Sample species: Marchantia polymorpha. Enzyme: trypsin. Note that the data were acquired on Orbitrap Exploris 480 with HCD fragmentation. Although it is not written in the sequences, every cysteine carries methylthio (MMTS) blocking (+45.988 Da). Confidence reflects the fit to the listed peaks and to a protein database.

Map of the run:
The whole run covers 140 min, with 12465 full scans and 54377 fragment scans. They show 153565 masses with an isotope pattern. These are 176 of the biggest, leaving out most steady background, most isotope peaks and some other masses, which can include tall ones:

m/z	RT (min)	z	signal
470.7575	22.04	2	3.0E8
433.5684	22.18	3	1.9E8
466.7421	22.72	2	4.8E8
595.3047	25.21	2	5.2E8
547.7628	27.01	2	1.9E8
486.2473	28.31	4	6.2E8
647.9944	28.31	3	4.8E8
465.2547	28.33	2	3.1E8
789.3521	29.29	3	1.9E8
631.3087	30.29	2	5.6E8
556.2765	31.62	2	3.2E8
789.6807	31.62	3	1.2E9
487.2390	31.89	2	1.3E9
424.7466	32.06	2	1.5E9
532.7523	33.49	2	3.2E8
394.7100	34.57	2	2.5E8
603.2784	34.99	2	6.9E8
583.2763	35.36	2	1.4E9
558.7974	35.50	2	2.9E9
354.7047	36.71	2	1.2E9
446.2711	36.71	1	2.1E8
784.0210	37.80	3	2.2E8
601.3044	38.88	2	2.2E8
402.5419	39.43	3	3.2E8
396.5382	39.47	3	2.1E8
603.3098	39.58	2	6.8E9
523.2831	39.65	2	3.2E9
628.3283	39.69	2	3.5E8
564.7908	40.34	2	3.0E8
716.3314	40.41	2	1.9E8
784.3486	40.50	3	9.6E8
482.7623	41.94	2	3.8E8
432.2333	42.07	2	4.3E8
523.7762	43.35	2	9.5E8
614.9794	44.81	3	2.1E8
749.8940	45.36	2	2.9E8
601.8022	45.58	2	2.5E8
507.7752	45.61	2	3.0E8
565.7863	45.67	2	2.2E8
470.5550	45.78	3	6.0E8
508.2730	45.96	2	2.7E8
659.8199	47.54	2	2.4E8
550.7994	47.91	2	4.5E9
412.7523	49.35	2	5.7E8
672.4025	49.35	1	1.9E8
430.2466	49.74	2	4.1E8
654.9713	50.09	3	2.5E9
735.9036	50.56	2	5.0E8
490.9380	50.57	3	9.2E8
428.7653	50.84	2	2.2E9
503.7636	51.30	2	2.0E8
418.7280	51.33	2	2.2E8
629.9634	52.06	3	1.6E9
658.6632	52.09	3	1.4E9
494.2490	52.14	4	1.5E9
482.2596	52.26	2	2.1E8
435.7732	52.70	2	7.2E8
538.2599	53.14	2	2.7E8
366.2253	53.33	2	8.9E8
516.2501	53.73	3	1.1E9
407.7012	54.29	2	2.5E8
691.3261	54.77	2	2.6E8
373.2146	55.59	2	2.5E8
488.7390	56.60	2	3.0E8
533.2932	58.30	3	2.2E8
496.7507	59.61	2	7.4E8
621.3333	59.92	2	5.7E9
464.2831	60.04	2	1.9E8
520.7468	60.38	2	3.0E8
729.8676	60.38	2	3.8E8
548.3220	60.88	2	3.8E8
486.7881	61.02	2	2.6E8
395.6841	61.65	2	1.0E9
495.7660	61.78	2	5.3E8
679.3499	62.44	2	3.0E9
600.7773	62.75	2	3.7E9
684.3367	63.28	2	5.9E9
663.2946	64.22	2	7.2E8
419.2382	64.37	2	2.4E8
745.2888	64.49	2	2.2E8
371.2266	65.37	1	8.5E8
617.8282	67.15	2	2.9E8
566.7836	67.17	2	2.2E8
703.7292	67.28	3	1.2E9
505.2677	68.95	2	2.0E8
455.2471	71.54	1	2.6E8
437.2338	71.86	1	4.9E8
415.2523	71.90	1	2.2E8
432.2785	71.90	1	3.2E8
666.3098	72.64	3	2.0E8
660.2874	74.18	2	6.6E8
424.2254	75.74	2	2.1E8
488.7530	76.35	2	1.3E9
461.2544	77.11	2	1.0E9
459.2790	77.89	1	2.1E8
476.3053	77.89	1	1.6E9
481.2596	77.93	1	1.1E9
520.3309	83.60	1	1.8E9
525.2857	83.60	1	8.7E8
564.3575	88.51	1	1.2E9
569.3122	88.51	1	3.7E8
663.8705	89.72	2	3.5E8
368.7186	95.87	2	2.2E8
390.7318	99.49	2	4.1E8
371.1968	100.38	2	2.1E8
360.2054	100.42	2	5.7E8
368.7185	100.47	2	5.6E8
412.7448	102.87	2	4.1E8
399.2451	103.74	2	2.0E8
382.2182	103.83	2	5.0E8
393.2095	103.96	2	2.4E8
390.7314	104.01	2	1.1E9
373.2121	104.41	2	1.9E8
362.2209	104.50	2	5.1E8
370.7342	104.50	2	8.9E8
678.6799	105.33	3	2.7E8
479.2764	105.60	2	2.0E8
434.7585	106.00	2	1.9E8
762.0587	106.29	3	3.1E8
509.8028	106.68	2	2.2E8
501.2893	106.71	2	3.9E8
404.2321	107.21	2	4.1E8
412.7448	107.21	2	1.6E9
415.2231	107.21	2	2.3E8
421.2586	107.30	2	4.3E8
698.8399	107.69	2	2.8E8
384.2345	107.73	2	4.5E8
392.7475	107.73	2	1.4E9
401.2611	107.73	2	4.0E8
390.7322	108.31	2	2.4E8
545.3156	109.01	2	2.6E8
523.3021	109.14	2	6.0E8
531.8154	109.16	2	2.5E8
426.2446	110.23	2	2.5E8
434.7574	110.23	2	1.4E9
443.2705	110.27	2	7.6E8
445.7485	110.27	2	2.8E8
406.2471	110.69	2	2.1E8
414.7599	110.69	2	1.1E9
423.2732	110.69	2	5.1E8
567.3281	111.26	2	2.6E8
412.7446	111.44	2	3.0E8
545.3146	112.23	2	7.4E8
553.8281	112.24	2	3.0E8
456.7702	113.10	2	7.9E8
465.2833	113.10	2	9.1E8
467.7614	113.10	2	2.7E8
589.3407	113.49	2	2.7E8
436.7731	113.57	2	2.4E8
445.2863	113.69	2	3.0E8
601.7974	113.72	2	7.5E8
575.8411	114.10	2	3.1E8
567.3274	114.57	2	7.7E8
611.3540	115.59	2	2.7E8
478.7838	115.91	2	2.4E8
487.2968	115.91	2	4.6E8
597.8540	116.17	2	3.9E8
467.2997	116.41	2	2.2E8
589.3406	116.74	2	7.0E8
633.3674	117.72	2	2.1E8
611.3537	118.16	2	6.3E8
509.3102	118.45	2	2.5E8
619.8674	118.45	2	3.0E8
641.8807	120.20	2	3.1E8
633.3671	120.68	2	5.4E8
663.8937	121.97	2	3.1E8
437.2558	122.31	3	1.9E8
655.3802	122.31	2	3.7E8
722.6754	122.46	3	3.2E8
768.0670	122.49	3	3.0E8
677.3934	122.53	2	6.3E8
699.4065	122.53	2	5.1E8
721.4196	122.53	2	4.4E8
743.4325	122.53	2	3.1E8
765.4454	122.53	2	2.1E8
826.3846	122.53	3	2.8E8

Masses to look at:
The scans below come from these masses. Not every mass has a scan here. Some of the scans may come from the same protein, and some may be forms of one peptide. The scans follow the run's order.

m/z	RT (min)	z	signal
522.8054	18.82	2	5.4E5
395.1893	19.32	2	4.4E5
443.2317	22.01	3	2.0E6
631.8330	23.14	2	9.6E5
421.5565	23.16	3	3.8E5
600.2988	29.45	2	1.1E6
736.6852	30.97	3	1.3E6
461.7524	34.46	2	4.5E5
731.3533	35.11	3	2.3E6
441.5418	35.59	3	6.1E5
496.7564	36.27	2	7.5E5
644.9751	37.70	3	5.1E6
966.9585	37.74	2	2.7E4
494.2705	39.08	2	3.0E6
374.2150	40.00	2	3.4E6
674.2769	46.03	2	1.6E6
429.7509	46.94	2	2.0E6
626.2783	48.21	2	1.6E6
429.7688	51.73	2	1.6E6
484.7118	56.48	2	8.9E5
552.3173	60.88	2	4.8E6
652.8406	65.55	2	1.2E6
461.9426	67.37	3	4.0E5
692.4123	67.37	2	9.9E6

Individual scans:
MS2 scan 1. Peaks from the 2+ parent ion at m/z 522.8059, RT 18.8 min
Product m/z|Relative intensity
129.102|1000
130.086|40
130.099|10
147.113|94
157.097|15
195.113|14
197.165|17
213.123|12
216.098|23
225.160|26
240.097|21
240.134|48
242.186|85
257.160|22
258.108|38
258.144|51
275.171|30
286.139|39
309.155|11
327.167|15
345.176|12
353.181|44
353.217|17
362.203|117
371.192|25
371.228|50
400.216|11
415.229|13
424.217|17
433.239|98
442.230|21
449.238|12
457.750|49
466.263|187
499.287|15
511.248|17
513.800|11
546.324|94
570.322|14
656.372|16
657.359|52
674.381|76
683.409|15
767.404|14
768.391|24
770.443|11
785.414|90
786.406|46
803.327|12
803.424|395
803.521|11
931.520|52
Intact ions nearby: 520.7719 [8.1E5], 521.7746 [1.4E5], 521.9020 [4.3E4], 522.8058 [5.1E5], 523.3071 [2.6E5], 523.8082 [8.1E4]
Fragment assignments:
y1	147.113
y2	275.171
y3	362.203
y4	433.239
y5	546.324
y6	674.381
y7	803.424
y8	931.520
y8 2+	466.263
b2	242.186
b3	371.228
b4	499.287
b6	683.409
b7	770.443
y1-H2O	129.102
y1-NH3	130.086
y2-H2O	257.160
y2-NH3	258.144
y3-NH3	345.176
y4-H2O	415.229
y6-H2O	656.372
y6-NH3	657.359
y7-H2O	785.414
y8-NH3 2+	457.750
b2-NH3	225.160
b3-H2O	353.217
precursor-H2O 2+	513.800
int. SQ	216.098
int. EQ-H2O	240.097
int. EQ	258.108
int. EQL-H2O	353.181
int. EQL	371.192
int. QLAS	400.216
int. EQLA	442.230
Candidate: LKEQLASQK
Confidence in the match: high
Protein: Uncharacterized protein (AXG93_3256s1110, A0A176VM78)

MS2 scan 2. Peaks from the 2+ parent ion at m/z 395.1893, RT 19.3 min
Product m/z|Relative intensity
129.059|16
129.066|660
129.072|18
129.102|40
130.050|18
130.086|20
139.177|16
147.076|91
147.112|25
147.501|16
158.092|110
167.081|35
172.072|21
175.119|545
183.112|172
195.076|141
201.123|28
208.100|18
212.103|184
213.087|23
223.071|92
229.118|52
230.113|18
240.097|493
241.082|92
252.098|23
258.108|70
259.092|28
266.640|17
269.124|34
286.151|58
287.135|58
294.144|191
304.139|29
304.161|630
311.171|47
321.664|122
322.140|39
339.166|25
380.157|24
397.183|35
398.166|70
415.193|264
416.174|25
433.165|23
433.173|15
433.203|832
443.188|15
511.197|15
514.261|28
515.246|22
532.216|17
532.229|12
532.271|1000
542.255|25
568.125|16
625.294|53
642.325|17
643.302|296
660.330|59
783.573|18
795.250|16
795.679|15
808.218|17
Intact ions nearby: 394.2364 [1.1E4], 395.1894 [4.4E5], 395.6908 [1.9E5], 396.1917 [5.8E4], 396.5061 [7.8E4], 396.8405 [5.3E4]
Fragment assignments:
y1	147.076
y4	433.203
y5	532.271
y6	660.330
b2	258.108
b5	515.246
b6	643.302
y1-H2O	129.066
y1-NH3	130.050
y4-H2O	415.193
y4-NH3	416.174
y5-H2O	514.261
y6-H2O	642.325
b2-H2O	240.097
b2-NH3	241.082
b3-H2O	339.166
b6-H2O	625.294
a2	230.113
int. ASQ-H2O	269.124
int. ASQ	287.135
Candidate: EQVASQQ
Confidence in the match: high
Protein: Uncharacterized protein (AXG93_3256s1110, A0A176VM78)

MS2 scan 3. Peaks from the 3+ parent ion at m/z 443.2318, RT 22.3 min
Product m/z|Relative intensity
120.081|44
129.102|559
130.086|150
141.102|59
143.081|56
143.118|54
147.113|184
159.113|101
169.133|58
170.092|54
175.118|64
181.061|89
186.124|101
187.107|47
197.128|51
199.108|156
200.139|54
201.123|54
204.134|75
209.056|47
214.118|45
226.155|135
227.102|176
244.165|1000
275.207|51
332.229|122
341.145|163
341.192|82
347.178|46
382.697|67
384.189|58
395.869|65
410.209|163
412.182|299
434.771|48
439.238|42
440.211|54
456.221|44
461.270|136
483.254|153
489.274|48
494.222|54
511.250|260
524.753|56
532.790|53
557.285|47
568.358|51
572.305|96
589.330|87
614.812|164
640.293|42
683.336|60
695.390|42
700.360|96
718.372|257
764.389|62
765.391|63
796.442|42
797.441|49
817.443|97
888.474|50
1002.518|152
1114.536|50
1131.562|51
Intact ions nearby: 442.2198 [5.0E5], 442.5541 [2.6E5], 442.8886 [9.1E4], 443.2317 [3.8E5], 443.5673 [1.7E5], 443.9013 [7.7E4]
Fragment assignments:
y1	147.113
y2	275.207
y3	332.229
y4	461.270
y5	589.330
y6	718.372
y7	817.443
y8	888.474
y9	1002.518
y10	1131.562
y11 2+	614.812
y11 3+	410.209
b2	197.128
b4	440.211
b5	511.250
y1-H2O	129.102
y1-NH3	130.086
y5-NH3	572.305
y6-H2O	700.360
y10-NH3	1114.536
y10-H2O 2+	557.285
b5-NH3	494.222
a2	169.133
a5	483.254
int. PEN	341.145
int. PENA	412.182
int. PENAVE	640.293
Candidate: VPENAVEQEGKK
Confidence in the match: high
Protein: ATP-dependent RNA helicase (AXG93_4875s1170, A0A176WML7)

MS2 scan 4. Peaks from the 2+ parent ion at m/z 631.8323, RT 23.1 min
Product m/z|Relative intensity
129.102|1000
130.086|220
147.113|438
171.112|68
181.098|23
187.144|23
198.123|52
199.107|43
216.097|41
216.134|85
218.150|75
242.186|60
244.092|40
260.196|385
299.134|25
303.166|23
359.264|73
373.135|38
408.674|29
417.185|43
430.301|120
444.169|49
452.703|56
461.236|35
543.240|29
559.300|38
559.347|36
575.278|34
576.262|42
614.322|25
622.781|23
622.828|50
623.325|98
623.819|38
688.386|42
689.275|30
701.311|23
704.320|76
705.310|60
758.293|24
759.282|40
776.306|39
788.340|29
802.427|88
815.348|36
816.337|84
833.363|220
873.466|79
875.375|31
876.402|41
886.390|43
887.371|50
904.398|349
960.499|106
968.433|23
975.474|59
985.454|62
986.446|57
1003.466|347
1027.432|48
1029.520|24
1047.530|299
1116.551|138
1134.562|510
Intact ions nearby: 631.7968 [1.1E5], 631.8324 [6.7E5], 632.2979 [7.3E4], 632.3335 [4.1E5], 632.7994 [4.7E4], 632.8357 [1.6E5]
Fragment assignments:
y1	147.113
y2	260.196
y3	359.264
y4	430.301
y5	559.347
y6	688.386
y7	802.427
y8	873.466
y9	960.499
y10	1047.530
y11	1134.562
b2	216.134
b3	303.166
b5	461.236
b6	575.278
b7	704.320
b8	833.363
b8 2+	417.185
b9	904.398
b9 2+	452.703
b10	1003.466
b11	1116.551
y1-H2O	129.102
y1-NH3	130.086
y2-H2O	242.186
y10-H2O	1029.520
b2-H2O	198.123
b2-NH3	199.107
b8-H2O	815.348
b8-NH3	816.337
b8-NH3 2+	408.674
b9-H2O	886.390
b9-NH3	887.371
b10-H2O	985.454
b10-NH3	986.446
a9	876.402
a10	975.474
precursor-H2O 2+	622.828
int. AV	171.112
int. NE-CO	216.097
int. NE	244.092
int. NEE	373.135
int. ANEE	444.169
Candidate: KSSSANEEAVLK
Confidence in the match: high
Protein: Uncharacterized protein (AXG93_3256s1110, A0A176VM78)

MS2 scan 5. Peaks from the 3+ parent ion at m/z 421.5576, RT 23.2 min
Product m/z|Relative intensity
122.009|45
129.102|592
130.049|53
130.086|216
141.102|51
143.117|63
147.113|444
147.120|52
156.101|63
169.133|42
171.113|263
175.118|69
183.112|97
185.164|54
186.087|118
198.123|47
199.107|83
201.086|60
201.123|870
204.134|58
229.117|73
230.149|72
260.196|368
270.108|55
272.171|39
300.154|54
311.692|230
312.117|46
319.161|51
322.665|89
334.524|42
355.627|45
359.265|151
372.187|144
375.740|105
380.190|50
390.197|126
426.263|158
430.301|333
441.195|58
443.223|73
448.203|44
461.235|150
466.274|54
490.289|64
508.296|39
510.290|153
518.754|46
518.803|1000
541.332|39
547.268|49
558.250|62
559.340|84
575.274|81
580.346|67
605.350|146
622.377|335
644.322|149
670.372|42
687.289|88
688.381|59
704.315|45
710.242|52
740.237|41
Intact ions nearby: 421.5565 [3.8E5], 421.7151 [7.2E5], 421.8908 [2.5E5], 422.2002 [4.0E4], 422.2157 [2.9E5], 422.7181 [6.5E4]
The same neutral mass as scan 4, in a different charge state and at about the same time. The peaks in common include scan 4's b6, b7, y1, y2, y3, y4, y5 and y6.
Fragment assignments:
y1	147.113
y2	260.196
y3	359.265
y4	430.301
y5	559.340
y6	688.381
b4	390.197
b5	461.235
b6	575.274
b7	704.315
y1-H2O	129.102
y1-NH3	130.086
y5-H2O	541.332
y6-H2O	670.372
b2-H2O	198.123
b2-NH3	199.107
b4-H2O	372.187
b5-H2O	443.223
b6-NH3	558.250
b7-NH3	687.289
int. EAV	300.154
Candidate: KSSSANEEAVLK
Confidence in the match: high
Protein: Uncharacterized protein (AXG93_3256s1110, A0A176VM78)

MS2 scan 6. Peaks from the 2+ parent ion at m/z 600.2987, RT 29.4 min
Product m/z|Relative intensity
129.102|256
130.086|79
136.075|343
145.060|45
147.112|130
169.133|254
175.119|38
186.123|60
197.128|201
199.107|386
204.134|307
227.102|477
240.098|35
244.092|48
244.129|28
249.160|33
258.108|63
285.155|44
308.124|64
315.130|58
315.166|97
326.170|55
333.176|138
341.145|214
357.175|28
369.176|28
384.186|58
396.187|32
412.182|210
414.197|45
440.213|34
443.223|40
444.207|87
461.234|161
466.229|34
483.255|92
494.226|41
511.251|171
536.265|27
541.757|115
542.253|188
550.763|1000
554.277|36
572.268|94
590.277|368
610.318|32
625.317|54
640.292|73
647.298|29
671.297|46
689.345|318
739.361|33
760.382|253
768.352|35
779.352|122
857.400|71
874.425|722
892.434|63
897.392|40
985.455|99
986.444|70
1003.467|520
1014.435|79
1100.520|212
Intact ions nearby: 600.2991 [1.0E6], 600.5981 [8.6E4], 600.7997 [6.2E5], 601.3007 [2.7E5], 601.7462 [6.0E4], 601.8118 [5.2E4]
Against scan 3, this peptide measures about 128.09 Da lighter. The peaks in common include that scan's b2, b4, b5 and y1. Shifted by that mass: scan 3's y3 to 204.134 (y2 here), y4 to 333.176 (y3 here), y5 to 461.234 (y4 here), y6 to 590.277 (y5 here), y7 to 689.345 (y6 here).
Fragment assignments:
y1	147.112
y2	204.134
y3	333.176
y4	461.234
y5	590.277
y6	689.345
y7	760.382
y8	874.425
y9	1003.467
y10	1100.520
y10 2+	550.763
b2	197.128
b3	326.170
b4	440.213
b5	511.251
b6	610.318
b7	739.361
y1-H2O	129.102
y1-NH3	130.086
y2-H2O	186.123
y3-H2O	315.166
y4-H2O	443.223
y4-NH3	444.207
y5-H2O	572.268
y8-NH3	857.400
y9-H2O	985.455
y9-NH3	986.444
y10-H2O 2+	541.757
y10-NH3 2+	542.253
b5-NH3	494.226
a2	169.133
a5	483.255
int. PE-CO	199.107
int. PE	227.102
int. EQ-H2O	240.098
int. EN	244.092
int. EQ	258.108
int. NAV	285.155
int. ENA	315.130
int. PEN	341.145
int. VEQ	357.175
int. PENA	412.182
int. ENAV	414.197
int. PENAVE	640.292
Candidate: VPENAVEQEGK
Confidence in the match: high
Protein: ATP-dependent RNA helicase (AXG93_4875s1170, A0A176WML7)

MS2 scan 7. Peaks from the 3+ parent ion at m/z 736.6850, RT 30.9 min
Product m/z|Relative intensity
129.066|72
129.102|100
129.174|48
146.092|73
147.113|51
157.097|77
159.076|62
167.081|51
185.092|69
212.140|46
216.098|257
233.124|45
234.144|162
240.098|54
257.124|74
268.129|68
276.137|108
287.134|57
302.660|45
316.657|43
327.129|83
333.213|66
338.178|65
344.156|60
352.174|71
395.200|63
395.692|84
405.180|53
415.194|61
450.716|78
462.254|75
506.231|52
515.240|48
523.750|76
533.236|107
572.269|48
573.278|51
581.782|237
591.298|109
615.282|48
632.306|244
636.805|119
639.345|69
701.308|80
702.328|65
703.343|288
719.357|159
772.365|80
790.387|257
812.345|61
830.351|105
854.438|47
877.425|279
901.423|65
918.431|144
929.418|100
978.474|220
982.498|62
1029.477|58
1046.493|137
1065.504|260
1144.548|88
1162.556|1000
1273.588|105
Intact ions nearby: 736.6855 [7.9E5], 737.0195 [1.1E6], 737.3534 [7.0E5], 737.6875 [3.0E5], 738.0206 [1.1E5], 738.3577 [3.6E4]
Fragment assignments:
y1	147.113
y2	234.144
y3	333.213
y4	462.254
y5	591.298
y6	719.357
y8	877.425
y9	978.474
y10	1065.504
y11	1162.556
y11 2+	581.782
b2	276.137
b3	405.180
b4	533.236
b5	632.306
b5 2+	316.657
b6	703.343
b6 2+	352.174
b7 2+	395.692
b8	918.431
b9	1046.493
b9 2+	523.750
y1-H2O	129.102
y6-NH3	702.328
y11-H2O	1144.548
y12-NH3	1273.588
y12-H2O 2+	636.805
b2-CH4SO	212.140
b5-NH3	615.282
b6-CH4SO	639.345
b7-H2O	772.365
b8-CH4SO	854.438
b8-H2O 2+	450.716
b9-CH4SO	982.498
b9-NH3 2+	515.240
b17-H2O 2+	929.418
int. PS-CO	157.097
int. AS	159.076
int. PS-H2O	167.081
int. PS	185.092
int. SQ	216.098
int. QQ	257.124
int. ASQ	287.134
int. SQQ	344.156
int. ASQQ	415.194
int. PSTSAQ	572.269
Candidate: M[Oxidation]KEQVASQQPSTSAQEEVSK
Confidence in the match: high
Protein: Uncharacterized protein (AXG93_3256s1110, A0A176VM78)

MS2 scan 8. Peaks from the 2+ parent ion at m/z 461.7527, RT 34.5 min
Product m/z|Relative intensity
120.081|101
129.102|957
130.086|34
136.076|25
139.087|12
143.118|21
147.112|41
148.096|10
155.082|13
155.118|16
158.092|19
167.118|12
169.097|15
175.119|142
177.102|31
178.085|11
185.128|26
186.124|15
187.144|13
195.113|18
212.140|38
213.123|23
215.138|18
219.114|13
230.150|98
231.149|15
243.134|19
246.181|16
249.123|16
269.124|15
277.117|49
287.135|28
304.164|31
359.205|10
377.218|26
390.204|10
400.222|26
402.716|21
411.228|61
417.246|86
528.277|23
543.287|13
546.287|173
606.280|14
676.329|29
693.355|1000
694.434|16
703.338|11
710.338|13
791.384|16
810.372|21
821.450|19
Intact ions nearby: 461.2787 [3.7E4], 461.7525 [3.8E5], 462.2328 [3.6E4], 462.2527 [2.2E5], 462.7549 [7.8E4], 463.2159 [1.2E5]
Fragment assignments:
y1	175.119
y2	304.164
y3	417.246
y4	546.287
y5	693.355
y6	821.450
y6 2+	411.228
b2	230.150
b3	377.218
y1-NH3	158.092
y2-NH3	287.135
y3-NH3	400.222
y4-H2O	528.277
y5-NH3	676.329
y6-NH3 2+	402.716
b2-H2O	212.140
b2-NH3	213.123
b3-H2O	359.205
int. EI-CO	215.138
int. EI	243.134
int. FE-CO	249.123
int. FE	277.117
int. FEI	390.204
immonium F	120.081
Candidate: TKFEIER
Confidence in the match: high
Protein: ATP-dependent RNA helicase (AXG93_4875s1170, A0A176WML7)

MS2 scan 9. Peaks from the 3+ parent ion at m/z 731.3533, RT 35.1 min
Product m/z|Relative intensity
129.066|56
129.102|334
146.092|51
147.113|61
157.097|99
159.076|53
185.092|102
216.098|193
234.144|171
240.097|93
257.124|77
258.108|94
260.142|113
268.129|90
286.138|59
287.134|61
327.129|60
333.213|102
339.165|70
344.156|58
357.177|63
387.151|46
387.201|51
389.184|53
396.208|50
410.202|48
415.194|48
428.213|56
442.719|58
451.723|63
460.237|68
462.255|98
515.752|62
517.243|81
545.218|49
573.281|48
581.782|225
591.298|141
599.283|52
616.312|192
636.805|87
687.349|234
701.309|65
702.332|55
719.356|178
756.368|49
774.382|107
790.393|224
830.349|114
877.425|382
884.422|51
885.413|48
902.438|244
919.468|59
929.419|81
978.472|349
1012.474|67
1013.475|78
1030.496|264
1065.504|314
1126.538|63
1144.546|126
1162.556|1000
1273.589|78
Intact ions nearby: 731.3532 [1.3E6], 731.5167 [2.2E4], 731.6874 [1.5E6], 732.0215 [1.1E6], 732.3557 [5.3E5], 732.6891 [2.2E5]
Against scan 7, this peptide measures about 16.00 Da lighter. The peaks in common include scan 7's y4, y5, y6, y8, y9, y10, y11 and y11 2+. Shifted by that mass: scan 7's b2 to 260.142, b3 to 389.184, b4 to 517.243, b5 to 616.312, b6 to 687.349.
Fragment assignments:
y1	147.113
y2	234.144
y3	333.213
y4	462.255
y5	591.298
y6	719.356
y7	790.393
y8	877.425
y9	978.472
y10	1065.504
y11	1162.556
y11 2+	581.782
b2	260.142
b3	389.184
b4	517.243
b5	616.312
b6	687.349
b7	774.382
b8	902.438
b8 2+	451.723
b9	1030.496
b9 2+	515.752
y1-H2O	129.102
y6-NH3	702.332
y11-H2O	1144.546
y12-NH3	1273.589
y12-H2O 2+	636.805
b5-NH3	599.283
b7-H2O	756.368
b8-H2O	884.422
b8-NH3	885.413
b8-H2O 2+	442.719
b9-NH3	1013.475
int. PS-CO	157.097
int. AS	159.076
int. PS	185.092
int. SQ	216.098
int. EQ-H2O	240.097
int. QQ	257.124
int. EQ	258.108
int. PST-H2O	268.129
int. PST	286.138
int. ASQ	287.134
int. EQV-H2O	339.165
int. SQQ	344.156
int. EQV	357.177
int. QEE	387.151
int. ASQQ	415.194
int. EQVA	428.213
Candidate: MKEQVASQQPSTSAQEEVSK
Confidence in the match: high
Protein: Uncharacterized protein (AXG93_3256s1110, A0A176VM78)

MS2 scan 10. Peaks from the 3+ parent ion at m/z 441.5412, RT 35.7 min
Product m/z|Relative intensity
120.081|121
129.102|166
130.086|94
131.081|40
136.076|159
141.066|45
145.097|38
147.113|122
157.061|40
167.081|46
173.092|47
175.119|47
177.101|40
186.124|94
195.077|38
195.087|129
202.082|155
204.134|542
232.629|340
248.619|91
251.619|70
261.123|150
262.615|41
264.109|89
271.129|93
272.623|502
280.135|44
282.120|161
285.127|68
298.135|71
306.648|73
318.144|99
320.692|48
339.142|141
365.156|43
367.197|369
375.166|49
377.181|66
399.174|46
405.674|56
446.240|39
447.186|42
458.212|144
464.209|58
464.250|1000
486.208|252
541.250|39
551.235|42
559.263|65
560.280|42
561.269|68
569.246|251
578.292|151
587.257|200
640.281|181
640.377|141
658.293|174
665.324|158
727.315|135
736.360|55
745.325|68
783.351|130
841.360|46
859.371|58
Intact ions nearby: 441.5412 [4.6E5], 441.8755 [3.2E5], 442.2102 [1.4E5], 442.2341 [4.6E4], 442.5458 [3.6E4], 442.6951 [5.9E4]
Fragment assignments:
y1	147.113
y2	204.134
y3	367.197
y4	464.250
y4 2+	232.629
y5	578.292
y6	665.324
y7	736.360
b3	282.120
b4	339.142
b5	486.208
b6	587.257
b7	658.293
b8	745.325
b9	859.371
y1-H2O	129.102
y1-NH3	130.086
y2-H2O	186.124
y4-H2O	446.240
y5-NH3	561.269
b3-H2O	264.109
b6-H2O	569.246
b6-H2O 2+	285.127
b7-H2O	640.281
b8-H2O	727.315
b9-H2O	841.360
b11-H2O 2+	551.235
a5	458.212
a6	559.263
int. TA-CO	145.097
int. TA	173.092
int. GH	195.087
int. SN	202.082
int. PY	261.123
int. PYG	318.144
int. NPY	375.166
int. GFTA	377.181
int. GHGF	399.174
immonium F	120.081
immonium Y	136.076
Candidate: SGHGFTASNPYGK
Confidence in the match: high
Protein: ATP-dependent RNA helicase (AXG93_4875s1170, A0A176WML7)

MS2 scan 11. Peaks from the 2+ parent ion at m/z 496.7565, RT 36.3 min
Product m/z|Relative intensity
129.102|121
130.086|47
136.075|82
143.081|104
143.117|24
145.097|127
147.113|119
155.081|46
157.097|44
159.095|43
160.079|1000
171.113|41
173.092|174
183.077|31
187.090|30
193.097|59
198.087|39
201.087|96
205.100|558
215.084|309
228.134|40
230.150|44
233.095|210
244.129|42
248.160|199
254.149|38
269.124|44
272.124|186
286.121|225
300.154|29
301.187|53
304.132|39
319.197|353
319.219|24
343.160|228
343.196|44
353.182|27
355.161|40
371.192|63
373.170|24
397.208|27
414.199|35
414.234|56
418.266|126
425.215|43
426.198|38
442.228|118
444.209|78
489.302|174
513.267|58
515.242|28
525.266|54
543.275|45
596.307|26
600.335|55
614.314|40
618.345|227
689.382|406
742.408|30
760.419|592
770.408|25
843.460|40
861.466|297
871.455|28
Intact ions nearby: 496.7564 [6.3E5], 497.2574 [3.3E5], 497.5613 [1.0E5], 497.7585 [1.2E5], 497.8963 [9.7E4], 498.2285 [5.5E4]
Fragment assignments:
y1	147.113
y2	248.160
y3	319.197
y4	418.266
y5	489.302
y6	618.345
y7	689.382
y8	760.419
y9	861.466
b2	233.095
b3	304.132
y1-H2O	129.102
y1-NH3	130.086
y2-H2O	230.150
y3-H2O	301.187
y6-H2O	600.335
y8-H2O	742.408
y9-H2O	843.460
b2-H2O	215.084
b3-H2O	286.121
a2	205.100
int. AA	143.081
int. AV-CO	143.117
int. TA-CO	145.097
int. TA-H2O	155.081
int. AV	171.113
int. TA	173.092
int. AE-H2O	183.077
int. AE	201.087
int. TAA	244.129
int. AAE	272.124
int. EAV	300.154
int. AAEA	343.160
int. AVAT	343.196
int. AEAV	371.192
int. TAAE	373.170
Candidate: MTAAEAVATK
Confidence in the match: high
Protein: Lipoxygenase (AXG93_2507s1220, A0A176W5K5)

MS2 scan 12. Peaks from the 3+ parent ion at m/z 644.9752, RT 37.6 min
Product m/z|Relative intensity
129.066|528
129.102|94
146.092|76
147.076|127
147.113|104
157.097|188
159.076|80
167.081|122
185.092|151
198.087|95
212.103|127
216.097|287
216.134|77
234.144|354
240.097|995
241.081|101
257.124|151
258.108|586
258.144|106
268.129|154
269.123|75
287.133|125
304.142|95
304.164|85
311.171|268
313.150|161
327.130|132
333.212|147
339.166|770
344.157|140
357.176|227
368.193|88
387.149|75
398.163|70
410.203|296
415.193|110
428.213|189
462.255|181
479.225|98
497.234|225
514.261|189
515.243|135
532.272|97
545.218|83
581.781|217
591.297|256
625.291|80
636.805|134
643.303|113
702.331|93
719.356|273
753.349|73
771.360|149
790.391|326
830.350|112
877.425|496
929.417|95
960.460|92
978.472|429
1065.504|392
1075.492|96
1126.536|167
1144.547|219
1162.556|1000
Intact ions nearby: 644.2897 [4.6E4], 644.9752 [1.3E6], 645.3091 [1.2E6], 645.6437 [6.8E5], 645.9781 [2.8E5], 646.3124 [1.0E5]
Relative to scan 9, this peptide measures about 259.13 Da lighter. Shared peaks include that scan's y5, y6, y7, y8, y9, y10, y11 and y11 2+. Moved by the same mass: that scan's b4 to 258.108 (b2 here), b5 to 357.176 (b3 here), b6 to 428.213 (b4 here), b7 to 515.243 (b5 here), b8 to 643.303 (b6 here).
Fragment assignments:
y1	147.113
y2	234.144
y3	333.212
y4	462.255
y5	591.297
y6	719.356
y7	790.391
y8	877.425
y9	978.472
y10	1065.504
y11	1162.556
y11 2+	581.781
y14 2+	753.349
b2	258.108
b3	357.176
b4	428.213
b5	515.243
b6	643.303
b7	771.360
y1-H2O	129.102
y2-H2O	216.134
y6-NH3	702.331
y9-H2O	960.460
y11-H2O	1144.547
y12-H2O 2+	636.805
b2-H2O	240.097
b2-NH3	241.081
b3-H2O	339.166
b4-H2O	410.203
b5-H2O	497.234
b6-H2O	625.291
int. PS-CO	157.097
int. AS	159.076
int. PS-H2O	167.081
int. PS	185.092
int. SQ-H2O	198.087
int. SQ	216.097
int. QQ	257.124
int. VAS	258.144
int. ASQ-H2O	269.123
int. ASQ	287.133
int. QPS	313.150
int. SQQ	344.157
int. QEE	387.149
int. ASQQ	415.193
Candidate: EQVASQQPSTSAQEEVSK
Confidence in the match: high
Protein: Uncharacterized protein (AXG93_3256s1110, A0A176VM78)

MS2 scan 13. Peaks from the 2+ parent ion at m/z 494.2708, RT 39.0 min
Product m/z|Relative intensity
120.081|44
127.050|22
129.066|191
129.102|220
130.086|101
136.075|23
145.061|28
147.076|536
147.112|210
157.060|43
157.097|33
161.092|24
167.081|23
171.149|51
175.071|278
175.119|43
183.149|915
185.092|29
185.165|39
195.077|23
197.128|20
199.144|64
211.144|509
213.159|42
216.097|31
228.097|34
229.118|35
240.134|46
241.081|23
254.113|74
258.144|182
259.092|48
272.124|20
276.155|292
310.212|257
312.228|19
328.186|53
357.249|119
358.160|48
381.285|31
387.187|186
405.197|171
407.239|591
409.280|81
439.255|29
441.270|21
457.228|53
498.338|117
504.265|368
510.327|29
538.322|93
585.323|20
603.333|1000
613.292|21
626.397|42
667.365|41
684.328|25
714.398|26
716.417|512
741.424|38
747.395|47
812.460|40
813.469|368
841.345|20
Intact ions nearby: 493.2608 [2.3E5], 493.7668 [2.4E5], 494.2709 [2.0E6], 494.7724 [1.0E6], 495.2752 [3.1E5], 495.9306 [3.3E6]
Fragment assignments:
y1	147.112
y2	276.155
y3	405.197
y4	504.265
y5	603.333
y6	716.417
y7	813.469
y7 2+	407.239
b2	175.071
b3	272.124
y1-H2O	129.102
y1-NH3	130.086
y2-H2O	258.144
y3-H2O	387.187
y5-H2O	585.323
b2-H2O	157.060
b3-H2O	254.113
a2	147.076
int. SP-CO	157.097
int. SP-H2O	167.081
int. VV-CO	171.149
int. PI-CO	183.149
int. SP	185.092
int. IV-CO	185.165
int. VV	199.144
int. PI	211.144
int. IV	213.159
int. VE	229.118
int. EE-H2O	241.081
int. EE	259.092
int. PIV	310.212
int. IVV	312.228
int. VVE	328.186
int. VEE	358.160
int. PIVV	409.280
int. IVVE	441.270
int. VVEE	457.228
int. PIVVE	538.322
int. PIVVEE	667.365
Candidate: SSPIVVEEK
Confidence in the match: high
Protein: ATP synthase delta chain, chloroplastic (AXG93_1356s1050, A0A176WST2)

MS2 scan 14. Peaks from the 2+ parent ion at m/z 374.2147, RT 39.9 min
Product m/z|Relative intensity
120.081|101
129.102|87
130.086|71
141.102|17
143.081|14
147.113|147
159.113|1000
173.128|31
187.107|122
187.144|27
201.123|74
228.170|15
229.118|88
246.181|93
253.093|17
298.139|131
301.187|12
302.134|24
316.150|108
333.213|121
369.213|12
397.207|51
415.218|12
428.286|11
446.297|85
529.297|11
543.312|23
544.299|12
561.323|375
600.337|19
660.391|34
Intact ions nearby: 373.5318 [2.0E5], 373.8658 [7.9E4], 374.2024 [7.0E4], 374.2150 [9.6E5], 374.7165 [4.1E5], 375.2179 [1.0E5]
Fragment assignments:
y1	147.113
y2	246.181
y3	333.213
y4	446.297
y5	561.323
y6	660.391
b2	187.107
b3	302.134
b4	415.218
y1-H2O	129.102
y1-NH3	130.086
y2-H2O	228.170
y4-H2O	428.286
y5-H2O	543.312
y5-NH3	544.299
b4-H2O	397.207
a2	159.113
int. LS-CO	173.128
int. LS	201.123
int. DL	229.118
int. DLS-H2O	298.139
int. DLS	316.150
Candidate: SVDLSVK
Confidence in the match: high
Protein: ATP synthase delta chain, chloroplastic (AXG93_1356s1050, A0A176WST2)

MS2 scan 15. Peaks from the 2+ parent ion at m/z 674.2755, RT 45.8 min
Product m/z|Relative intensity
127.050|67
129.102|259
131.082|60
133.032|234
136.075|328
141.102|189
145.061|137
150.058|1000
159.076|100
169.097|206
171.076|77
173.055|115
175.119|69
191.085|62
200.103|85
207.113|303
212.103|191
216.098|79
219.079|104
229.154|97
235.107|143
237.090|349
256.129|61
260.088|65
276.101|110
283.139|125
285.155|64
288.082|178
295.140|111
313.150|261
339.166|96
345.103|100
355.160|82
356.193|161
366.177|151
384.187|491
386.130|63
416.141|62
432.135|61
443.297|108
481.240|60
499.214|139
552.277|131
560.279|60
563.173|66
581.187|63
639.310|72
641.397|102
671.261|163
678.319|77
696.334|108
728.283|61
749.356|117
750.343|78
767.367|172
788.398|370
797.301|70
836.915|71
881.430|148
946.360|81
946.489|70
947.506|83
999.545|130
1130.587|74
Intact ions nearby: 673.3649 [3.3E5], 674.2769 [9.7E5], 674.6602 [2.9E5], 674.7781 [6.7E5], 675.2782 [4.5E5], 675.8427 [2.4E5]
Fragment assignments: no ion series assigned
Candidate: unknown

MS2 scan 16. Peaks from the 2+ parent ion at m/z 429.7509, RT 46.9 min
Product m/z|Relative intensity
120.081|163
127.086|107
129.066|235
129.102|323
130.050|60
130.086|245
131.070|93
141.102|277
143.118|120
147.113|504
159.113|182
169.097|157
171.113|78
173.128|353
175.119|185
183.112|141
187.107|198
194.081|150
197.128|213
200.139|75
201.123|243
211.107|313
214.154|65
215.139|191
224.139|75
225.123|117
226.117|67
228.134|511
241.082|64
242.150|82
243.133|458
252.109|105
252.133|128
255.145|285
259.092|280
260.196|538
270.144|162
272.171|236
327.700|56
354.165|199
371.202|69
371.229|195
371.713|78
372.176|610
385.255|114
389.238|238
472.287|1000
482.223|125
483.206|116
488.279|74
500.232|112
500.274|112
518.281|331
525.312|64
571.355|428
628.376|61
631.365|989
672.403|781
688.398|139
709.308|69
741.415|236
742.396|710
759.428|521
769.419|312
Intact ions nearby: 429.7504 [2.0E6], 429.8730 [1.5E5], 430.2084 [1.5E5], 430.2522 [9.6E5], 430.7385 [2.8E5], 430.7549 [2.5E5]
Fragment assignments:
y1	147.113
y2	260.196
y3	389.238
y4	518.281
y5	631.365
y6	759.428
b2	228.134
y1-H2O	129.102
y1-NH3	130.086
y3-H2O	371.229
y4-H2O	500.274
y6-H2O	741.415
y6-NH3	742.396
b2-NH3	211.107
a2	200.139
int. LEE-H2O	354.165
int. LEE	372.176
int. QLEE	500.232
Candidate: VQLEEIK
Confidence in the match: high
Protein: Lipoxygenase (AXG93_2507s1220, A0A176W5K5)

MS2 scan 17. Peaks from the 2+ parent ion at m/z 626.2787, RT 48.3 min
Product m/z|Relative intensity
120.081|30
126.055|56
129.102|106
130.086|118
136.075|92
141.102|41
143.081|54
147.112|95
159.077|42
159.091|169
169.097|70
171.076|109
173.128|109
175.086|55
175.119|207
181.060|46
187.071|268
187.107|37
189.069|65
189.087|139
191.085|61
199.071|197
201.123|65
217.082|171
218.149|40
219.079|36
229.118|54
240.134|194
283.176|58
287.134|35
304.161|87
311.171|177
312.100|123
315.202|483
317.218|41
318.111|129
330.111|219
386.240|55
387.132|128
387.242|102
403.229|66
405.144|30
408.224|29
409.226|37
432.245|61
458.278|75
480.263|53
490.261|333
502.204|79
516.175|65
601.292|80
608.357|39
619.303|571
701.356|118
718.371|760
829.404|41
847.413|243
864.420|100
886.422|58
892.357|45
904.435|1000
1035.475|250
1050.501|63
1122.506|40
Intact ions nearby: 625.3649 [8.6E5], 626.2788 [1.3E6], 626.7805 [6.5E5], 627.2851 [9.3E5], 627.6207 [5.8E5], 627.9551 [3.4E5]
Fragment assignments:
y1	175.119
y2	304.161
y3	403.229
y4	490.261
y5	619.303
y6	718.371
y7	847.413
y8	904.435
y9	1035.475
y10	1122.506
b2	217.082
b4	405.144
y2-NH3	287.134
y5-H2O	601.292
y7-H2O	829.404
y8-H2O	886.422
b2-H2O	199.071
b3-H2O	330.111
b4-H2O	387.132
b5-H2O	516.175
a2	189.087
int. GE-CO	159.077
int. SV-H2O	169.097
int. GE	187.071
int. SV	187.107
int. MG	189.069
int. SM-CO	191.085
int. EV-CO	201.123
int. SM	219.079
int. EV	229.118
int. MGE	318.111
Candidate: ESMGEVESVER
Confidence in the match: high
Protein: Serine/threonine-protein phosphatase (MARPO_YB0007, A0A2R6VWR4)

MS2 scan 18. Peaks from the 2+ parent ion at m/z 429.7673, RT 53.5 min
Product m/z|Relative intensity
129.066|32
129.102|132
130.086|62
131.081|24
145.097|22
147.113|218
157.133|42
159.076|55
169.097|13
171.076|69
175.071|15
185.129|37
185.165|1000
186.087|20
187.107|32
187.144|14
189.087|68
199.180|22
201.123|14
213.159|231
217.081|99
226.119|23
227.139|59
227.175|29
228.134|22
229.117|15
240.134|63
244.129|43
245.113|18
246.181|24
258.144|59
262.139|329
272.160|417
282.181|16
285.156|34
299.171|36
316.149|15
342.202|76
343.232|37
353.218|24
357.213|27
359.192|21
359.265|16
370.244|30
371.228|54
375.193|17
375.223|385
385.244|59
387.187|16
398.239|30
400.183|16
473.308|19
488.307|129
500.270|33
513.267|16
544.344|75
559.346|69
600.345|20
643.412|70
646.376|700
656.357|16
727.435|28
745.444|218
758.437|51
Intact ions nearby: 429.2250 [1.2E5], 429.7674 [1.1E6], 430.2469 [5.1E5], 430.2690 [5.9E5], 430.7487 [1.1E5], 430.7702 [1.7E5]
Fragment assignments:
y1	147.113
y2	262.139
y3	375.223
y4	488.307
y5	559.346
y6	646.376
y7	745.444
b2	213.159
b4	371.228
y1-H2O	129.102
y1-NH3	130.086
y2-H2O	244.129
y2-NH3	245.113
y3-H2O	357.213
y7-H2O	727.435
b3-H2O	282.181
b4-H2O	353.218
a2	185.165
a4	343.232
int. SA-CO	131.081
int. AI-CO	157.133
int. SA	159.076
int. VS-H2O	169.097
int. AI	185.129
int. VS	187.107
int. IL-CO	199.180
int. LD-CO	201.123
int. IL	227.175
int. LD	229.117
int. VSA-H2O	240.134
int. VSA	258.144
int. SAI	272.160
int. ILD	342.202
int. SAIL	385.244
Candidate: IVSAILDK
Confidence in the match: high
Protein: Serine/threonine-protein phosphatase (MARPO_YB0007, A0A2R6VWR4)

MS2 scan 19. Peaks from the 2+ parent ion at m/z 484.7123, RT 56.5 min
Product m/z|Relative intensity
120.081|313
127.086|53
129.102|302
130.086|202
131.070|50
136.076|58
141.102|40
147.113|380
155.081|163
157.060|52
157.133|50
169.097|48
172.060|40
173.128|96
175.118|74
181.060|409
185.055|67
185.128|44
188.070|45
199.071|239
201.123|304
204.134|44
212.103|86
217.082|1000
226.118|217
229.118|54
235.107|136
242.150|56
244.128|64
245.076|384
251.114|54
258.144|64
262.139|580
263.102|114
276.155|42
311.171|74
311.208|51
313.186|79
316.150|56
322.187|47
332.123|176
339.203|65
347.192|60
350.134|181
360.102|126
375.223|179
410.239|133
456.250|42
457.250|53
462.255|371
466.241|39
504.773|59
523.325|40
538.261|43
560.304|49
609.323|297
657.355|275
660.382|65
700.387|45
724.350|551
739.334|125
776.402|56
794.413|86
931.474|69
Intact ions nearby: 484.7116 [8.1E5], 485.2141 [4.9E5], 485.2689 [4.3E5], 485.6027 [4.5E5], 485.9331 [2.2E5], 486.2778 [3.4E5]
Fragment assignments:
y1	147.113
y2	262.139
y3	375.223
y4	462.255
y5	609.323
y6	724.350
b2	245.076
b3	360.102
y1-H2O	129.102
y1-NH3	130.086
y2-H2O	244.128
a2	217.082
int. SI-CO	173.128
int. SI	201.123
int. ID	229.118
int. FS	235.107
int. DF	263.102
int. SID	316.150
int. DFS-H2O	332.123
int. DFS	350.134
immonium F	120.081
Candidate: DEDFSIDK
Confidence in the match: high
Protein: Lipoxygenase (AXG93_2507s1220, A0A176W5K5)

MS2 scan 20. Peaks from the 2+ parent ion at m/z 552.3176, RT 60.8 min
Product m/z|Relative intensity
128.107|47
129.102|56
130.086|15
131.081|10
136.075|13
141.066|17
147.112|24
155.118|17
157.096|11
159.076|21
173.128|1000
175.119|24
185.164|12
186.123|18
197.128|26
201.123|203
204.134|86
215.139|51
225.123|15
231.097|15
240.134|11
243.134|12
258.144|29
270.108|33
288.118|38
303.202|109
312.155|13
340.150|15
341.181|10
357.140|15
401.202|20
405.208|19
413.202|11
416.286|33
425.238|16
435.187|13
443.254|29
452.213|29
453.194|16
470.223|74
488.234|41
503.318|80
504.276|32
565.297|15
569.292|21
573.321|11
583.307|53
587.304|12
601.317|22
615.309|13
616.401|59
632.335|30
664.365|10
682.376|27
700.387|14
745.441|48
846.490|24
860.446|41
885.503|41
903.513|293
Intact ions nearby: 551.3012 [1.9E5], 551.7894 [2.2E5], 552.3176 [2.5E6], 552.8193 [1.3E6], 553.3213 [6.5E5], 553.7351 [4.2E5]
Fragment assignments:
y1	147.112
y2	204.134
y3	303.202
y4	416.286
y5	503.318
y6	616.401
y7	745.441
y8	846.490
y9	903.513
b2	201.123
b3	258.144
b5	488.234
b6	601.317
y1-H2O	129.102
y1-NH3	130.086
y2-H2O	186.123
y9-H2O	885.503
y9-H2O 2+	443.254
b3-H2O	240.134
b4-H2O	341.181
b5-H2O	470.223
b6-H2O	583.307
a2	173.128
a6	573.321
int. GT-CO	131.081
int. GT-H2O	141.066
int. VG	157.096
int. GT	159.076
int. EI-CO	215.139
int. EI-H2O	225.123
int. TE	231.097
int. EI	243.134
int. GTE-H2O	270.108
int. GTE	288.118
int. GTEI	401.202
Candidate: TVGTEISIVGK
Confidence in the match: high
Protein: ATP-dependent RNA helicase (AXG93_4875s1170, A0A176WML7)

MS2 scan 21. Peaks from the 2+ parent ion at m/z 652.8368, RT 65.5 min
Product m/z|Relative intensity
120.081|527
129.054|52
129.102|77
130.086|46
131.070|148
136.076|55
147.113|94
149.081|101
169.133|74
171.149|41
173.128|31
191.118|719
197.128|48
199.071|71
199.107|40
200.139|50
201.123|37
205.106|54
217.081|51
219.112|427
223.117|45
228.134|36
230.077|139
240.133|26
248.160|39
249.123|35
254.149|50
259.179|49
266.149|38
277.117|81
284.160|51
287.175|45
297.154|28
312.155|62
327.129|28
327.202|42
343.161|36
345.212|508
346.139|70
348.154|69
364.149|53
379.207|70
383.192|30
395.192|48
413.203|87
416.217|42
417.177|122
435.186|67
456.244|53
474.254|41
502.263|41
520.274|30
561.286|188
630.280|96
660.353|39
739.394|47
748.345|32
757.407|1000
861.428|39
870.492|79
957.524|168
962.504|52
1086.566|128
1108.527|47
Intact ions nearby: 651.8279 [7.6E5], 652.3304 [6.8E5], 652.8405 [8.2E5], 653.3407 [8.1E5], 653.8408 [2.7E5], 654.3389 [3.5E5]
Fragment assignments:
y1	147.113
y2	248.160
y3	345.212
y4	474.254
y5	561.286
y6	660.353
y7	757.407
y7 2+	379.207
y8	870.492
y9	957.524
y10	1086.566
b2	219.112
b3	348.154
b4	435.186
y1-H2O	129.102
y1-NH3	130.086
y3-H2O	327.202
y4-H2O	456.244
y7-H2O	739.394
b4-H2O	417.177
a2	191.118
int. PV-CO	169.133
int. SL-CO	173.128
int. PV	197.128
int. ES-H2O	199.071
int. PT	199.107
int. SL	201.123
int. ES	217.081
int. FE-CO	249.123
int. PVS-H2O	266.149
int. FE	277.117
int. PVS	284.160
int. FES-H2O	346.139
int. FES	364.149
int. PVSE	413.203
immonium F	120.081
Candidate: AFESLPVSEPTK
Confidence in the match: high
Protein: ATP-dependent RNA helicase (AXG93_4875s1170, A0A176WML7)

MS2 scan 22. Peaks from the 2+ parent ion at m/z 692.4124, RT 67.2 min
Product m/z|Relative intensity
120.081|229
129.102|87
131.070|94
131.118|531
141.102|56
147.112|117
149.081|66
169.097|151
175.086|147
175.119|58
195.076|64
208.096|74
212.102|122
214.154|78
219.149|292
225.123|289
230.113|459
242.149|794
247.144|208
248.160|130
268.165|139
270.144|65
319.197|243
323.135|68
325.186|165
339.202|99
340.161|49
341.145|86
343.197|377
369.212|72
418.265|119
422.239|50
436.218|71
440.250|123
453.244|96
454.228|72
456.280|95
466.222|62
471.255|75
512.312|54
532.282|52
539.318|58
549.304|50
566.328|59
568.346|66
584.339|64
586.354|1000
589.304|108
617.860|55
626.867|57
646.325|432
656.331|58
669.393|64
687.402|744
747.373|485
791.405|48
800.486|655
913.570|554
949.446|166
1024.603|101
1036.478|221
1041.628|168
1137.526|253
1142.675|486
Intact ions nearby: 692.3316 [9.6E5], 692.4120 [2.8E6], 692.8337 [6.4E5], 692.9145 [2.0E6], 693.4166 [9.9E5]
Fragment assignments:
y1	147.112
y2	248.160
y3	319.197
y4	418.265
y6	586.354
y7	687.402
y8	800.486
y9	913.570
y10	1041.628
y11	1142.675
b2	242.149
b3	343.197
b4	471.255
b5	584.339
y1-H2O	129.102
y6-H2O	568.346
y7-H2O	669.393
y10-NH3	1024.603
y10-H2O 2+	512.312
y12-H2O 2+	626.867
b2-NH3	225.123
b3-H2O	325.186
b4-H2O	453.244
b4-NH3	454.228
b5-H2O	566.328
a2	214.154
int. PA-CO	141.102
int. PA	169.097
int. QT-H2O	212.102
int. QT	230.113
int. PAV	268.165
int. TPA	270.144
int. PAVA	339.202
int. TPAV	369.212
int. PAVAT	440.250
int. TQLI	456.280
Candidate: LQTQLITPAVATK
Confidence in the match: high
Protein: Uncharacterized protein (AXG93_3256s1110, A0A176VM78)

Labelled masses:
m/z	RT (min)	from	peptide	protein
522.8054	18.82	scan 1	LKEQLASQK	Uncharacterized protein (A0A176VM78)
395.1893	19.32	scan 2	EQVASQQ	Uncharacterized protein (A0A176VM78)
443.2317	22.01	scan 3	VPENAVEQEGKK	ATP-dependent RNA helicase (A0A176WML7)
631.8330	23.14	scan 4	KSSSANEEAVLK	Uncharacterized protein (A0A176VM78)
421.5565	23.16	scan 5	KSSSANEEAVLK	Uncharacterized protein (A0A176VM78)
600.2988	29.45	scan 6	VPENAVEQEGK	ATP-dependent RNA helicase (A0A176WML7)
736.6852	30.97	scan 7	M[Oxidation]KEQVASQQPSTSAQEEVSK	Uncharacterized protein (A0A176VM78)
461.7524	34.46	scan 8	TKFEIER	ATP-dependent RNA helicase (A0A176WML7)
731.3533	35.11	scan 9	MKEQVASQQPSTSAQEEVSK	Uncharacterized protein (A0A176VM78)
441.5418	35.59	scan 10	SGHGFTASNPYGK	ATP-dependent RNA helicase (A0A176WML7)
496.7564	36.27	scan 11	MTAAEAVATK	Lipoxygenase (A0A176W5K5)
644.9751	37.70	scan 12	EQVASQQPSTSAQEEVSK	Uncharacterized protein (A0A176VM78)
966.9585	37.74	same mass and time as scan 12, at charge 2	EQVASQQPSTSAQEEVSK	Uncharacterized protein (A0A176VM78)
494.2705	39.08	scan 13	SSPIVVEEK	ATP synthase delta chain, chloroplastic (A0A176WST2)
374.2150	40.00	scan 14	SVDLSVK	ATP synthase delta chain, chloroplastic (A0A176WST2)
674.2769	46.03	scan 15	unlabelled	-
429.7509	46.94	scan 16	VQLEEIK	Lipoxygenase (A0A176W5K5)
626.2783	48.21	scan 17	ESMGEVESVER	Serine/threonine-protein phosphatase (A0A2R6VWR4)
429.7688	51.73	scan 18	IVSAILDK	Serine/threonine-protein phosphatase (A0A2R6VWR4)
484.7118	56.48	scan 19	DEDFSIDK	Lipoxygenase (A0A176W5K5)
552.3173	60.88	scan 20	TVGTEISIVGK	ATP-dependent RNA helicase (A0A176WML7)
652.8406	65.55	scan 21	AFESLPVSEPTK	ATP-dependent RNA helicase (A0A176WML7)
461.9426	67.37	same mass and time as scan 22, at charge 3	LQTQLITPAVATK	Uncharacterized protein (A0A176VM78)
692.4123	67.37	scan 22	LQTQLITPAVATK	Uncharacterized protein (A0A176VM78)

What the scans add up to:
- Scans 1, 2, 4, 5, 7, 9, 12 and 22: 6 peptides of Uncharacterized protein (AXG93_3256s1110, A0A176VM78). These scans cover residues 1176-1216 and 1222-1234 of its 1312 residues.
- Scans 3, 6, 8, 10, 20 and 21: 6 peptides of ATP-dependent RNA helicase (AXG93_4875s1170, A0A176WML7). These scans cover residues 10-20, 98-109, 113-119, 135-146 and 606-618 of its 630 residues.
- Scans 11, 16 and 19: 3 peptides of Lipoxygenase (AXG93_2507s1220, A0A176W5K5). These scans cover residues 355-362, 442-448 and 522-531 of its 985 residues.
- Scans 13 and 14: 2 peptides of ATP synthase delta chain, chloroplastic (AXG93_1356s1050, A0A176WST2). These scans cover residues 290-298 and 406-412 of its 431 residues.
- Scans 17 and 18: 2 peptides of Serine/threonine-protein phosphatase (MARPO_YB0007, A0A2R6VWR4). These scans cover residues 42-49 and 527-537 of its 992 residues.